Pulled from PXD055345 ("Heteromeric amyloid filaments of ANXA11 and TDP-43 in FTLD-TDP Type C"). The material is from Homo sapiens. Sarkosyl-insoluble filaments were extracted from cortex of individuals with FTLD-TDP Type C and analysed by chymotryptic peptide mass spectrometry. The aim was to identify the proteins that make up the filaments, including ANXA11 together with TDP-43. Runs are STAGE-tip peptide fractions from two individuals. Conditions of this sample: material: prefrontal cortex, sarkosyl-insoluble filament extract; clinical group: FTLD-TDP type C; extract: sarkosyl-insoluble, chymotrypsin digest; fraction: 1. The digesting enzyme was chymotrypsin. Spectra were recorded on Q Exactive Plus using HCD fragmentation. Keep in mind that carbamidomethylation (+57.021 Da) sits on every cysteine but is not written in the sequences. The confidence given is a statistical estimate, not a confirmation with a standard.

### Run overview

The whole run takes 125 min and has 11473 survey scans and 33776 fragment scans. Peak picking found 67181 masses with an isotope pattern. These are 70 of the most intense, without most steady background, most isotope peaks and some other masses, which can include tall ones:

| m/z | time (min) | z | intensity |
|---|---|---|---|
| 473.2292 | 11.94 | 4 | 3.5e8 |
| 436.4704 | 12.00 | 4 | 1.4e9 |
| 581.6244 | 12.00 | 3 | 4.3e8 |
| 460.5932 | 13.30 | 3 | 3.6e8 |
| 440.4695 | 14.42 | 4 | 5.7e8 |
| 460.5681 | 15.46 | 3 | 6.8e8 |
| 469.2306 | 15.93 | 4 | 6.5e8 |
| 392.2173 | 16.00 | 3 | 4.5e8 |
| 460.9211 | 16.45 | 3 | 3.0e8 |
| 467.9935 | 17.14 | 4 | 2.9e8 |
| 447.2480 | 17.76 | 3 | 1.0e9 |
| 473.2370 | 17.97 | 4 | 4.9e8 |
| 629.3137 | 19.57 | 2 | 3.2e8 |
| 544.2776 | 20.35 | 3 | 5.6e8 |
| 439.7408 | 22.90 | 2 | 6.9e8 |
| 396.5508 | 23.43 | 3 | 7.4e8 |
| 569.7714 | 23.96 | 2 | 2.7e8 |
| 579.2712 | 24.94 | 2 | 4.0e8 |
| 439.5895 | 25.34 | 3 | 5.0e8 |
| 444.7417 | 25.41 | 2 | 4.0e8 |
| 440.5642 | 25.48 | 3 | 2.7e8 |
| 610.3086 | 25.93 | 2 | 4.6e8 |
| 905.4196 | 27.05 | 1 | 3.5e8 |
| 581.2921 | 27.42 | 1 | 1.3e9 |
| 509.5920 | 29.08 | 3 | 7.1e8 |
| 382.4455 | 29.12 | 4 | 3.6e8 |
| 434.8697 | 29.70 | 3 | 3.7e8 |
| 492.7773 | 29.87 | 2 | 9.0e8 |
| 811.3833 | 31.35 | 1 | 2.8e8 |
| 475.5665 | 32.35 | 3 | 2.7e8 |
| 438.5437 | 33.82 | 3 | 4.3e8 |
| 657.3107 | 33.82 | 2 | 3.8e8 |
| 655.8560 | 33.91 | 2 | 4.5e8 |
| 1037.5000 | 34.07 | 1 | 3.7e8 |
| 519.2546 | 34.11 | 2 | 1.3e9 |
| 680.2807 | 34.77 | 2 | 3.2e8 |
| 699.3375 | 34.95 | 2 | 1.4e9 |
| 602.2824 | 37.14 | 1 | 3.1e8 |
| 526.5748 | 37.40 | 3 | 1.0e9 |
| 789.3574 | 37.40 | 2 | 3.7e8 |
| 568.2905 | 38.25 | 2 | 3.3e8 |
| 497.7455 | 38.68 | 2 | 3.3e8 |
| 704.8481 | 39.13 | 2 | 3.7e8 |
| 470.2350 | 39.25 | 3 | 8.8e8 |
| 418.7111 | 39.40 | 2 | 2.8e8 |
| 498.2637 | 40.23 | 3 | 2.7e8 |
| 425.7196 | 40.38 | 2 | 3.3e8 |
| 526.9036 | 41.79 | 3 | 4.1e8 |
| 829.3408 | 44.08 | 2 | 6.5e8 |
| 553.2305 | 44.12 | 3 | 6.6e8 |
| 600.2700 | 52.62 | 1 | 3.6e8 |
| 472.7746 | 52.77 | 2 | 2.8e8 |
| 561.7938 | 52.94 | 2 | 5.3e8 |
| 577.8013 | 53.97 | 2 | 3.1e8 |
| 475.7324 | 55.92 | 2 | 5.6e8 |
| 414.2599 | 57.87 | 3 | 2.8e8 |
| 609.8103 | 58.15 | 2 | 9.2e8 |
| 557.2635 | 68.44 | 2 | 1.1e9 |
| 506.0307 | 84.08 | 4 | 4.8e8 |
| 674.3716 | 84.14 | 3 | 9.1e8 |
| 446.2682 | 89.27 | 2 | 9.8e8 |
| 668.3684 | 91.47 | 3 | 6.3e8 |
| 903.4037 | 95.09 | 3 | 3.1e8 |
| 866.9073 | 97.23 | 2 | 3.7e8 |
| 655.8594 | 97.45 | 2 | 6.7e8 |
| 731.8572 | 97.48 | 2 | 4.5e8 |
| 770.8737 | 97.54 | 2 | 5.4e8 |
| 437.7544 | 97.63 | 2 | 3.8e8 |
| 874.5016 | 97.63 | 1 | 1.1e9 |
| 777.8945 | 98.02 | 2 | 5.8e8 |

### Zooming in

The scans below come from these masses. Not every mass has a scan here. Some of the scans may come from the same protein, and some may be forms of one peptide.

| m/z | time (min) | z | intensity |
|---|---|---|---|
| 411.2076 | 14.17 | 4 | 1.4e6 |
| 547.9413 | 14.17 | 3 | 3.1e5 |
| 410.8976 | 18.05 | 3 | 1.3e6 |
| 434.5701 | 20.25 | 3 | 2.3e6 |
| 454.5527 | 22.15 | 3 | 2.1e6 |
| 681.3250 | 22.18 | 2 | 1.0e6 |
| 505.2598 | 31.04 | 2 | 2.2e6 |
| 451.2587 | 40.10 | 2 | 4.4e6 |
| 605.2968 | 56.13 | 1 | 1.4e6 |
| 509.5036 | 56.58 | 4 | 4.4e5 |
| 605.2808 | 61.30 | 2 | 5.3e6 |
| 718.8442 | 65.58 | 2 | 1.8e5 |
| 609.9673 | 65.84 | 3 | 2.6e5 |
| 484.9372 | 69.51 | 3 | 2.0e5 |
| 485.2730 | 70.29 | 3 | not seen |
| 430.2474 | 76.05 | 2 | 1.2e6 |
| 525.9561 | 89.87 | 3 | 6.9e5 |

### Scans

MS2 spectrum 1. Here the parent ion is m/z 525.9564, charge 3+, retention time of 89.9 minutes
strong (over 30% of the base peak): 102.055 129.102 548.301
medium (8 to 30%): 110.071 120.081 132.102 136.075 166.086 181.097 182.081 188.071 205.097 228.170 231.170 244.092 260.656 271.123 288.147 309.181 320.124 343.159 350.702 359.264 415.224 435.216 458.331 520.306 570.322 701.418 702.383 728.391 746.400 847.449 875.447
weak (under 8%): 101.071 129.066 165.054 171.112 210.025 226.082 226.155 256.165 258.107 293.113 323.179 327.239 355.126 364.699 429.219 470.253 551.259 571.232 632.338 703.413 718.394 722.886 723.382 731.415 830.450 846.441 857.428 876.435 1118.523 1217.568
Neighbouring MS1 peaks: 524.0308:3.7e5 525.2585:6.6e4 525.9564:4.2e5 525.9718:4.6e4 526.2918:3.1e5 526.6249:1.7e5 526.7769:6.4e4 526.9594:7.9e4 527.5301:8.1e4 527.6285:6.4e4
Ranking: {"MRFLPTENEVKVL": "99%"}
Peak labels: 548.301 [b4+]; 102.055 [imm. E]; 120.081 [imm. F]; 132.102 [y1+]; 520.306 [a4+]; 728.391 [b6-H2O+]; 359.264 [y3+]; 746.400 [b6+]; 435.216 [b3+]; 458.331 [y4+]; 343.159 [internal NEV]; 875.447 [b7+]; 701.418 [y6+]; 231.170 [y2+]; 288.147 [b2+]; 847.449 [a7+]; 271.123 [b2-NH3+]; 323.179 [b5++]; 1118.523 [b9+]; 723.382 [b12++ iso1]; 429.219 [b7-H2O++]; 722.886 [b12++]; 327.239 [internal VKV]; 857.428 [b7-H2O+]; 364.699 [b6-H2O++]; 571.232 [internal PTENE]; 551.259 [b9-NH3++]; 830.450 [y7+]

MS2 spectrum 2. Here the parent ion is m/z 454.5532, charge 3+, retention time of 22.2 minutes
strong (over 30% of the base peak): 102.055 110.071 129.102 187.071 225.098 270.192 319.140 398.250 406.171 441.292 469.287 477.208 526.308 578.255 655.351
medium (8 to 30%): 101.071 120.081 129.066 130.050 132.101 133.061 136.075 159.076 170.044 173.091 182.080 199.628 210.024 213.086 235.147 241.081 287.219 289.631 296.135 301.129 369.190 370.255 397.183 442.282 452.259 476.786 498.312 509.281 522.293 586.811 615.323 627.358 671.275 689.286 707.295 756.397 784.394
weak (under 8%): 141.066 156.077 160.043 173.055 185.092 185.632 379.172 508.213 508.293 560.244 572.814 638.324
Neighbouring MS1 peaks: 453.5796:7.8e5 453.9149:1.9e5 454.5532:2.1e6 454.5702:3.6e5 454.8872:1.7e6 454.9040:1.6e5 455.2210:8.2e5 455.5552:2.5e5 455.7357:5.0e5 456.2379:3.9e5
Ranking: {"RLQAGEETASHY": "99%"}
Peak labels: 526.308 [b5+]; 398.250 [b3+]; 102.055 [imm. E]; 655.351 [b6+]; 110.071 [imm. H]; 319.140 [y2+]; 469.287 [b4+]; 406.171 [y3+]; 578.255 [y5+]; 477.208 [y4+]; 187.071 [internal GE]; 270.192 [b2+]; 441.292 [a4+]; 225.098 [internal SH]; 627.358 [a6+]; 689.286 [y6-H2O+]; 784.394 [b7+]; 136.075 [imm. Y]; 707.295 [y6+]; 101.071 [imm. Q]; 199.628 [b3++]; 509.281 [b5-NH3+]; 235.147 [b4++]; 182.080 [y1+]; 296.135 [internal ASH]; 498.312 [a5+]; 756.397 [a7+]; 159.076 [internal AS]; 370.255 [a3+]; 129.066 [internal AG]; 397.183 [internal TASH]; 289.631 [y5++]; 301.129 [y2-H2O+]; 173.091 [internal TA]; 452.259 [b4-NH3+]; 560.244 [y5-H2O+]; 141.066 [internal AS-H2O]; 508.293 [b5-H2O+]; 638.324 [b6-NH3+]

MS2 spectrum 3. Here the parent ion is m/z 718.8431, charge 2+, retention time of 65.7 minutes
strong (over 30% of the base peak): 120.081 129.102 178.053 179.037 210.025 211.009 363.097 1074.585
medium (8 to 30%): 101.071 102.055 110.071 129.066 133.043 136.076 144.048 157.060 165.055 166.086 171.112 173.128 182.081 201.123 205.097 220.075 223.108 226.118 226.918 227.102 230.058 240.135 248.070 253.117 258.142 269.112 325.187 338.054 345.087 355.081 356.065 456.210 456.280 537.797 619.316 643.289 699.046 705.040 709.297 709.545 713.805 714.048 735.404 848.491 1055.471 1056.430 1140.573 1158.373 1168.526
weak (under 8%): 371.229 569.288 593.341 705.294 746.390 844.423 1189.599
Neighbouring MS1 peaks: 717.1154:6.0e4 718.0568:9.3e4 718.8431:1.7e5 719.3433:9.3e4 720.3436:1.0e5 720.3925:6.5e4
Ranking: {"CSDPELAAHPQVL": "99%"}
Peak labels: 1074.585 [y10+]; 363.097 [b3+]; 248.070 [b2+]; 345.087 [b3-H2O+]; 133.043 [a1+]; 619.316 [internal PELAAH]; 735.404 [y7+]; 101.071 [imm. Q]; 456.280 [y4+]; 220.075 [a2+]; 848.491 [y8+]; 110.071 [imm. H]; 230.058 [b2-H2O+]; 102.055 [imm. E]; 325.187 [internal PQV]; 537.797 [y10++]; 593.341 [y5+]; 1189.599 [y11+]

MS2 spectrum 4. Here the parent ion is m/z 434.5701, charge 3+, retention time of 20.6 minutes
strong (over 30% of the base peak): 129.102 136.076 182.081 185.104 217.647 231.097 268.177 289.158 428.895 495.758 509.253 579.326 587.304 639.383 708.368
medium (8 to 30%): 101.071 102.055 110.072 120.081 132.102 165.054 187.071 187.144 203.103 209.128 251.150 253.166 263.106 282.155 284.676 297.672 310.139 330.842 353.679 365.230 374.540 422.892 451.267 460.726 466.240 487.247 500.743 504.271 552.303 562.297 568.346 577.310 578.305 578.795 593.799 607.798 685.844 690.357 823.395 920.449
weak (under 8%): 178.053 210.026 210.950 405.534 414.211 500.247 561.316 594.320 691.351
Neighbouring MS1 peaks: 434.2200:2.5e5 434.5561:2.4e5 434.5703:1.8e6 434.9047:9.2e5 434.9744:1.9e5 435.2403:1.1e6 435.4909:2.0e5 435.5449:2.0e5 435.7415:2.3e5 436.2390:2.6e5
Ranking: {"KRPPDEQRLY": "99%"}
Peak labels: 428.895 [prec-NH3+++]; 587.304 [y9++]; 289.158 [b5-NH3++]; 268.177 [b2-NH3+]; 708.368 [y5+]; 509.253 [y8++]; 579.326 [y4+]; 495.758 [b8-NH3++]; 136.076 [imm. Y]; 182.081 [y1+]; 310.139 [internal PPD]; 102.055 [imm. E]; 466.240 [internal RPPD]; 451.267 [y3+]; 578.795 [y9-NH3++]; 577.310 [b5-NH3+]; 823.395 [y6+]; 460.726 [y7++]; 690.357 [y5-H2O+]; 920.449 [y7+]; 562.297 [y4-NH3+]; 552.303 [b9-NH3++]; 504.271 [b8++]; 365.230 [b3-NH3+]; 353.679 [b6-NH3++]; 500.743 [y8-NH3++]; 297.672 [b5++]; 101.071 [imm. Q]; 561.316 [y4-H2O+]; 500.247 [y8-H2O++]; 414.211 [internal EQR]

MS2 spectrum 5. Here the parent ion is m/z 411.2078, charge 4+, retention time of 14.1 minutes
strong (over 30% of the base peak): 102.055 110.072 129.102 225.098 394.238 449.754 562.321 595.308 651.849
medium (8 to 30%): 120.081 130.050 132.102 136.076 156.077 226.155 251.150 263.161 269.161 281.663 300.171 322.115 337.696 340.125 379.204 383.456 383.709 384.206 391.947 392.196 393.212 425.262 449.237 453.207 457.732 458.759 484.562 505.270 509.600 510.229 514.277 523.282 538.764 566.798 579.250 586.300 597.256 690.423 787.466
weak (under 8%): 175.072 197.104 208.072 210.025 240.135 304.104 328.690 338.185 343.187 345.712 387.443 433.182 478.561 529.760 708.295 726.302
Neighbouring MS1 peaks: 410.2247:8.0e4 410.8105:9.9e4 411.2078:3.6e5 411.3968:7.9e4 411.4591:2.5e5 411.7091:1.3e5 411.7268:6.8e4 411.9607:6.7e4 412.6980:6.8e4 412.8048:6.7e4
Ranking: {"DSHLGSEEPKHRHL": "99%"}
Peak labels: 394.238 [y6++]; 110.072 [imm. H]; 102.055 [imm. E]; 562.321 [y4+]; 449.754 [y7-H2O++]; 595.308 [y10++]; 225.098 [internal SH]; 651.849 [y11++]; 226.155 [internal PK]; 340.125 [b3+]; 509.600 [y13+++]; 514.277 [y8-H2O++]; 263.161 [y6+++]; 523.282 [y8++]; 566.798 [y9++]; 322.115 [b3-H2O+]; 269.161 [y2+]; 586.300 [y10-H2O++]; 510.229 [b5+]; 425.262 [y3+]; 787.466 [y6+]; 579.250 [b6-H2O+]; 132.102 [y1+]; 453.207 [b4+]; 251.150 [y2-H2O+]; 281.663 [y4++]; 597.256 [b6+]; 458.759 [y7++]; 690.423 [y5+]; 338.185 [internal SHL]; 175.072 [a2+]; 708.295 [b7-H2O+]; 726.302 [b7+]; 345.712 [y5++]; 197.104 [internal SH-CO]

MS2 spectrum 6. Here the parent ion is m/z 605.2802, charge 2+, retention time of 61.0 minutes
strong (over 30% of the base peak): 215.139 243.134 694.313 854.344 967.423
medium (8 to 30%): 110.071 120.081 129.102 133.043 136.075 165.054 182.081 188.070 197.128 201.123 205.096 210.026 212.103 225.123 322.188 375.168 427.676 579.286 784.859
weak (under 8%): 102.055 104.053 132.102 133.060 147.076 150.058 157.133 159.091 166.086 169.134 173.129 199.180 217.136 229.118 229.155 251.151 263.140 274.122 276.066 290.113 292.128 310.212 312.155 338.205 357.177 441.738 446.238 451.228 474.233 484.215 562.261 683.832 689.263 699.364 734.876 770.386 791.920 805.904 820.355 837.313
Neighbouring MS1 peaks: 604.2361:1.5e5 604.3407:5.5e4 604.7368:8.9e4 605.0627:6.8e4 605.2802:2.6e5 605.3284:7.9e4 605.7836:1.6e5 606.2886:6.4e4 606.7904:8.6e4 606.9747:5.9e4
Ranking: {"ELICDQERF": "99%"}
Peak labels: 854.344 [y6+]; 215.139 [a2+]; 967.423 [y7+]; 694.313 [y5+]; 243.134 [b2+]; 579.286 [y4+]; 120.081 [imm. F]; 133.043 [imm. C(cam)]; 427.676 [y6++]; 225.123 [b2-H2O+]; 322.188 [y2+]; 102.055 [a1+]; 562.261 [y4-NH3+]; 484.215 [y7++]; 451.228 [y3+]; 166.086 [y1+]; 276.066 [internal CD]; 338.205 [b3-H2O+]; 274.122 [internal IC]; 837.313 [y6-NH3+]

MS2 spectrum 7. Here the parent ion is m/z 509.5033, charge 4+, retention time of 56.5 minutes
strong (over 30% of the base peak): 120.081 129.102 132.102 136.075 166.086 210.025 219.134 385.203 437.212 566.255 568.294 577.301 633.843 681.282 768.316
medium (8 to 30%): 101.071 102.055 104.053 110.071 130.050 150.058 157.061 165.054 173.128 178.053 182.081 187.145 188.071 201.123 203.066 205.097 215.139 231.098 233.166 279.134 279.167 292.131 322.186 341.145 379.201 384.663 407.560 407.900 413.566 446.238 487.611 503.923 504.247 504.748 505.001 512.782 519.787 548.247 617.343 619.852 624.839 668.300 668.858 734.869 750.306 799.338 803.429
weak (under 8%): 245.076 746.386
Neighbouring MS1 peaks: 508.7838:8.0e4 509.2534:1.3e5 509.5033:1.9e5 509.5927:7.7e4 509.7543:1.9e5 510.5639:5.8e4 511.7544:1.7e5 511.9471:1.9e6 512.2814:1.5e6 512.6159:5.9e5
Ranking: {"ERERKPLEN(+0.98)LSDEDRF picked at isotope +1": "90%"}
Peak labels: 577.301 [b9++]; 120.081 [imm. F]; 681.282 [y5+]; 385.203 [b9+++]; 633.843 [b10++]; 768.316 [y6+]; 566.255 [y4+]; 437.212 [y3+]; 166.086 [y1+]; 568.294 [b9-H2O++]; 519.787 [b8++]; 102.055 [a1+]; 201.123 [internal LS]; 384.663 [y6++]; 322.186 [y2+]; 203.066 [internal SD]; 505.001 [prec-NH3++++]; 548.247 [y4-H2O+]; 734.869 [b12++]; 504.748 [prec-H2O++++]; 173.128 [internal LS-CO]; 624.839 [b10-H2O++]; 668.300 [y11++]; 341.145 [y5++]; 750.306 [y6-H2O+]; 245.076 [internal EN(+0.98)]

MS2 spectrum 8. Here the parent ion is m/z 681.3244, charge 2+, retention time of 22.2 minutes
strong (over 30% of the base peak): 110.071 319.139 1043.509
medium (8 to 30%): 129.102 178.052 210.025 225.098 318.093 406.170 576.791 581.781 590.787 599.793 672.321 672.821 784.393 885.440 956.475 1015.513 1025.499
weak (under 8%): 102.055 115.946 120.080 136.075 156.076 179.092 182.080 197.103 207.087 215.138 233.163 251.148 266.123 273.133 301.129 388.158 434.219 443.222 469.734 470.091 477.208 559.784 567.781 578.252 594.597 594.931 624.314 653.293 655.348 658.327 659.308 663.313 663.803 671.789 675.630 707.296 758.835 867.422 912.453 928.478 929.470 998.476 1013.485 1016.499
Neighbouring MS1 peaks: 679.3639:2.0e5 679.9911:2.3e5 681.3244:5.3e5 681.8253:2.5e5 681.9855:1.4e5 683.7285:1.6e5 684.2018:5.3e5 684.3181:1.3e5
Same neutral mass as scan 2, in a different charge state and at about the same time. Recurring here: scan 2's b6+, b7+, y1+, y2+, y3+, y4+, y5+ and y6+.
Ranking: {"RLQAGEETASHY": "99%"}
Peak labels: 110.071 [imm. H]; 1043.509 [b10+]; 319.139 [y2+]; 1025.499 [b10-H2O+]; 590.787 [b11++]; 672.821 [prec-H2O++ iso1]; 956.475 [b9+]; 672.321 [prec-H2O++]; 406.170 [y3+]; 581.781 [b11-H2O++]; 1015.513 [a10+]; 225.098 [internal SH]; 784.393 [b7+]; 885.440 [b8+]; 928.478 [a9+]; 655.348 [b6+]; 197.103 [internal SH-CO]; 301.129 [y2-H2O+]; 434.219 [b8-H2O++]; 477.208 [y4+]; 443.222 [b8++]; 578.252 [y5+]; 867.422 [b8-H2O+]; 469.734 [b9-H2O++]; 136.075 [imm. Y]; 707.296 [y6+]; 102.055 [imm. E]; 388.158 [y3-H2O+]; 207.087 [internal SH-H2O]; 182.080 [y1+]

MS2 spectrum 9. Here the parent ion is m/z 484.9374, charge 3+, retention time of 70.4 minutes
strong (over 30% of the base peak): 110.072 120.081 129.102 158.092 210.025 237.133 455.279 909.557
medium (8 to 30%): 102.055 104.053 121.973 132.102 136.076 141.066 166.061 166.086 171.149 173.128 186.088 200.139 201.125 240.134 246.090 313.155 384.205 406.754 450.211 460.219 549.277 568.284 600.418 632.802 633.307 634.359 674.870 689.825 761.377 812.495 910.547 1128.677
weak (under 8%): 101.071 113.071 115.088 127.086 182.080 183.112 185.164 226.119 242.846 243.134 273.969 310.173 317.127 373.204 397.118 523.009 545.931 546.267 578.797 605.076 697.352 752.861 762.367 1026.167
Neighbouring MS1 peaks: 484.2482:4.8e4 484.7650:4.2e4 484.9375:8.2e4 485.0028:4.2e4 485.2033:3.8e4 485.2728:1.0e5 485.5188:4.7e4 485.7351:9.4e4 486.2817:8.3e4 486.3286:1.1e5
Ranking: {"NAMNLPPDKARLL": "99%"}
Peak labels: 455.279 [y8++]; 909.557 [y8+]; 158.092 [a2+]; 812.495 [y7+]; 406.754 [y7++]; 186.088 [b2+]; 132.102 [y1+]; 104.053 [imm. M]; 634.359 [y11++]; 600.418 [y5+]; 317.127 [b3+]

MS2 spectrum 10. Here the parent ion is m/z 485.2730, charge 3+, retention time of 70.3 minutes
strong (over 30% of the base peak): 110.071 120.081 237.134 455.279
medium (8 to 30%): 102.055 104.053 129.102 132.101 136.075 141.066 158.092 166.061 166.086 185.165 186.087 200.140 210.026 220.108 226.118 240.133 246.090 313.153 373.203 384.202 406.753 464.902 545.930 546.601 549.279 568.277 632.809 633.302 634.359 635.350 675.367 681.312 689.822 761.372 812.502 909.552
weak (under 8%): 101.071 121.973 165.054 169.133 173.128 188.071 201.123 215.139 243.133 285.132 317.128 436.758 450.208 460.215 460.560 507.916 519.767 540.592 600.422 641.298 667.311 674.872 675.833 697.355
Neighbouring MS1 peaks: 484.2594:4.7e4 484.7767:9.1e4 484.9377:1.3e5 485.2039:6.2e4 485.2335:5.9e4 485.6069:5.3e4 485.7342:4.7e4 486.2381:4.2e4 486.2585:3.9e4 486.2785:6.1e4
Ranking: {"NAMNLPPDKARLL picked at isotope +1": "99%"}
Peak labels: 455.279 [y8++]; 158.092 [a2+]; 909.552 [y8+]; 812.502 [y7+]; 186.087 [b2+]; 406.753 [y7++]; 104.053 [imm. M]; 132.101 [y1+]; 634.359 [y11++]; 600.422 [y5+]; 641.298 [b6+]; 317.128 [b3+]

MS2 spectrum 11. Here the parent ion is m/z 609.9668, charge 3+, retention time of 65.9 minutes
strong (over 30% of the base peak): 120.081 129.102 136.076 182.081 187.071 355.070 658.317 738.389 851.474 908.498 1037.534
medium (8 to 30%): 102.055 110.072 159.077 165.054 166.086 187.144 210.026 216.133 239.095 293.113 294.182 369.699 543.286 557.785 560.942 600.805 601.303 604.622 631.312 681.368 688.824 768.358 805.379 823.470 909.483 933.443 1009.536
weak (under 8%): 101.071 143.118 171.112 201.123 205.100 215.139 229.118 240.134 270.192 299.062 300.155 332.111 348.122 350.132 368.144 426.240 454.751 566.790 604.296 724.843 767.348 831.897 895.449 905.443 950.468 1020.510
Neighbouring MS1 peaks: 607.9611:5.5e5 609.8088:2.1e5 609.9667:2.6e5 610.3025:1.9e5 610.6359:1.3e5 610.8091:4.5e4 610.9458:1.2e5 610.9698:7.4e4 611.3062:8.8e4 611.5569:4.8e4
Ranking: {"RGLSEDFQKAEDASKF": "99%"}
Peak labels: 120.081 [imm. F]; 658.317 [b6+]; 933.443 [b8+]; 102.055 [imm. E]; 166.086 [y1+]; 543.286 [b5+]; 805.379 [b7+]; 688.824 [b12++]; 294.182 [y2+]; 631.312 [b11++]; 557.785 [b10-H2O++]; 767.348 [y7+]; 604.296 [prec-NH3+++]; 895.449 [y8+]; 101.071 [imm. Q]; 905.443 [a8+]; 566.790 [b10++]; 831.897 [b15++]

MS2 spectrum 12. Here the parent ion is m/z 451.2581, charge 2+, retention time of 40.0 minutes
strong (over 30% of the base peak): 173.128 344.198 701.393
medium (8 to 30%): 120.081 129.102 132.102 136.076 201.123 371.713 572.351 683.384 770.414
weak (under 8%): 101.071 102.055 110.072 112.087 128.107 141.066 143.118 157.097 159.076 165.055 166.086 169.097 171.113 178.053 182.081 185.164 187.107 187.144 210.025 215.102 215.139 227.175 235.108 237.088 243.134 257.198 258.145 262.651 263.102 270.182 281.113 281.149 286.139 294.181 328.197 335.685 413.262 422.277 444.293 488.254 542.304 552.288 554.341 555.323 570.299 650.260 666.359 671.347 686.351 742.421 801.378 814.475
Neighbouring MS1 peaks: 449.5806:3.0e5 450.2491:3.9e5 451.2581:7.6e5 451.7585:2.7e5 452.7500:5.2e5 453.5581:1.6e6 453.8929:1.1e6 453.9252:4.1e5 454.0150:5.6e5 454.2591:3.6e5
Ranking: {"SLEQRGVL": "99%"}
Peak labels: 173.128 [a2+]; 701.393 [y6+]; 201.123 [b2+]; 572.351 [y5+]; 129.102 [internal GV-CO]; 132.102 [y1+]; 683.384 [y6-H2O+]; 770.414 [b7+]; 671.347 [b6+]; 742.421 [a7+]; 444.293 [y4+]; 102.055 [imm. E]; 555.323 [y5-NH3+]; 215.139 [internal LE-CO]; 270.182 [y3-H2O+]; 157.097 [internal GV]; 101.071 [imm. Q]; 112.087 [imm. R-NH3]; 243.134 [internal LE]; 814.475 [y7+]

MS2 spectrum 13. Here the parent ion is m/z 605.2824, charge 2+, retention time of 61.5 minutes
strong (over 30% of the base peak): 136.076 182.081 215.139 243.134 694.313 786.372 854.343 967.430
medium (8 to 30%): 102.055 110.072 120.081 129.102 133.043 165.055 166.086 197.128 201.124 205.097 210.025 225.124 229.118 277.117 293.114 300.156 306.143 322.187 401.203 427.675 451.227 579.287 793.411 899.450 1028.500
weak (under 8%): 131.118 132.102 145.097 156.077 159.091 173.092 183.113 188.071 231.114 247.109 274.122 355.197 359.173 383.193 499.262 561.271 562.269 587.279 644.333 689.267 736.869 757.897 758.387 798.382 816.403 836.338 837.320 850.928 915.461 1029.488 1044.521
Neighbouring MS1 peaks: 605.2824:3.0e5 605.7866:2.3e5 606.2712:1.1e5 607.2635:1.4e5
Same precursor as scan 6. The peaks in common include that scan's y1+, y2+, y3+, y4+, y5+, y6+, y6++ and y7+.
Ranking: {"ELICDQERF": "99%"}
Peak labels: 854.343 [y6+]; 215.139 [a2+]; 243.134 [b2+]; 967.430 [y7+]; 694.313 [y5+]; 120.081 [imm. F]; 579.287 [y4+]; 102.055 [a1+]; 166.086 [y1+]; 133.043 [imm. C(cam)]; 427.675 [y6++]; 322.187 [y2+]; 225.124 [b2-H2O+]; 451.227 [y3+]; 836.338 [y6-H2O+]; 274.122 [internal IC]; 837.320 [y6-NH3+]; 562.269 [y4-NH3+]; 561.271 [y4-H2O+]

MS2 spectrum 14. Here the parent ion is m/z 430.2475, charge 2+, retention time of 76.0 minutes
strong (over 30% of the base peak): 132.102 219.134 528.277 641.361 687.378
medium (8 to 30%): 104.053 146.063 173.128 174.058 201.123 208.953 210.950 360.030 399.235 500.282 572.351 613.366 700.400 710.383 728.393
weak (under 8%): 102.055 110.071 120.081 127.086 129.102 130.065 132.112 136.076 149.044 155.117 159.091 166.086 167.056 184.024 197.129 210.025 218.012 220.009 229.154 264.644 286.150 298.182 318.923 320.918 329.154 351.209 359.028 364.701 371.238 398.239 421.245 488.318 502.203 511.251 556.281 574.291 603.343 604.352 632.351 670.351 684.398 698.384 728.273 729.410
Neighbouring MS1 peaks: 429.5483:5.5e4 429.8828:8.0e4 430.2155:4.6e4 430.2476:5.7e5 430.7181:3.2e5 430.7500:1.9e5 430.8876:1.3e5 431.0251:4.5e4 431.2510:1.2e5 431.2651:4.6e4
Ranking: {"RELEISL": "80%"}
Peak labels: 528.277 [b4+]; 132.102 [y1+]; 641.361 [b5+]; 219.134 [y2+]; 728.393 [b6+]; 613.366 [a5+]; 710.383 [b6-H2O+]; 700.400 [a6+]; 201.123 [y2-H2O+]; 500.282 [a4+]; 399.235 [b3+]; 364.701 [b6++]; 511.251 [b4-NH3+]; 371.238 [a3+]; 421.245 [prec-H2O++]; 102.055 [imm. E]; 264.644 [b4++]; 286.150 [b2+]

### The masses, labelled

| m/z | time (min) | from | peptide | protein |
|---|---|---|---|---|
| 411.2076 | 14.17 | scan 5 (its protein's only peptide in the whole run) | DSHLGSEEPKHRHL | SLC1A2 (rests on one peptide) |
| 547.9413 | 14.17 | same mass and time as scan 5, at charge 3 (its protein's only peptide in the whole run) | DSHLGSEEPKHRHL | SLC1A2 (rests on one peptide) |
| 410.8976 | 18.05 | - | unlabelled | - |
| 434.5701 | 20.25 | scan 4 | KRPPDEQRLY | ELOB |
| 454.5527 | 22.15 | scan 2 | RLQAGEETASHY | NCDN |
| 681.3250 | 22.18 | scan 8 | RLQAGEETASHY | NCDN |
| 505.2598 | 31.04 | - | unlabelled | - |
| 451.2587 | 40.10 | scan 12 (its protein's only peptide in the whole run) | SLEQRGVL | NCKIPSD (rests on one peptide) |
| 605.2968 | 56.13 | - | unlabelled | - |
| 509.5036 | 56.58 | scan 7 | ERERKPLEN(+0.98)LSDEDRF picked at isotope +1 | FMNL2 |
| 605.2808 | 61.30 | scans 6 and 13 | ELICDQERF | FMNL2 (or a close relative) |
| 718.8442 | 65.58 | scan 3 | CSDPELAAHPQVL | NCDN |
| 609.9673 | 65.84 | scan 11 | RGLSEDFQKAEDASKF | NCDN |
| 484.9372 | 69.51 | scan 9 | NAMNLPPDKARLL | FMNL2 |
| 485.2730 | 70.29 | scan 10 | NAMNLPPDKARLL picked at isotope +1 | FMNL2 |
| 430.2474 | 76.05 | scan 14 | RELEISL (uncertain) | FMNL2 (or a close relative), if the peptide is right |
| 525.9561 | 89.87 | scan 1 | MRFLPTENEVKVL | FMNL2 |

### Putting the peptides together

- Scans 1, 6, 7, 9, 10 and 13: 4 peptides of Formin-like protein 2 (FMNL2, Q96PY5). These scans cover residues 40-52, 62-70, 737-749 and 753-768 of its 1086 residues. 1 of the peptides could also come from a close relative. Scan 14 may belong here too.
- Scans 2, 3, 8 and 11: 3 peptides of Neurochondrin (NCDN, Q9UBB6). These scans cover residues 115-127, 223-238 and 706-717 of its 729 residues.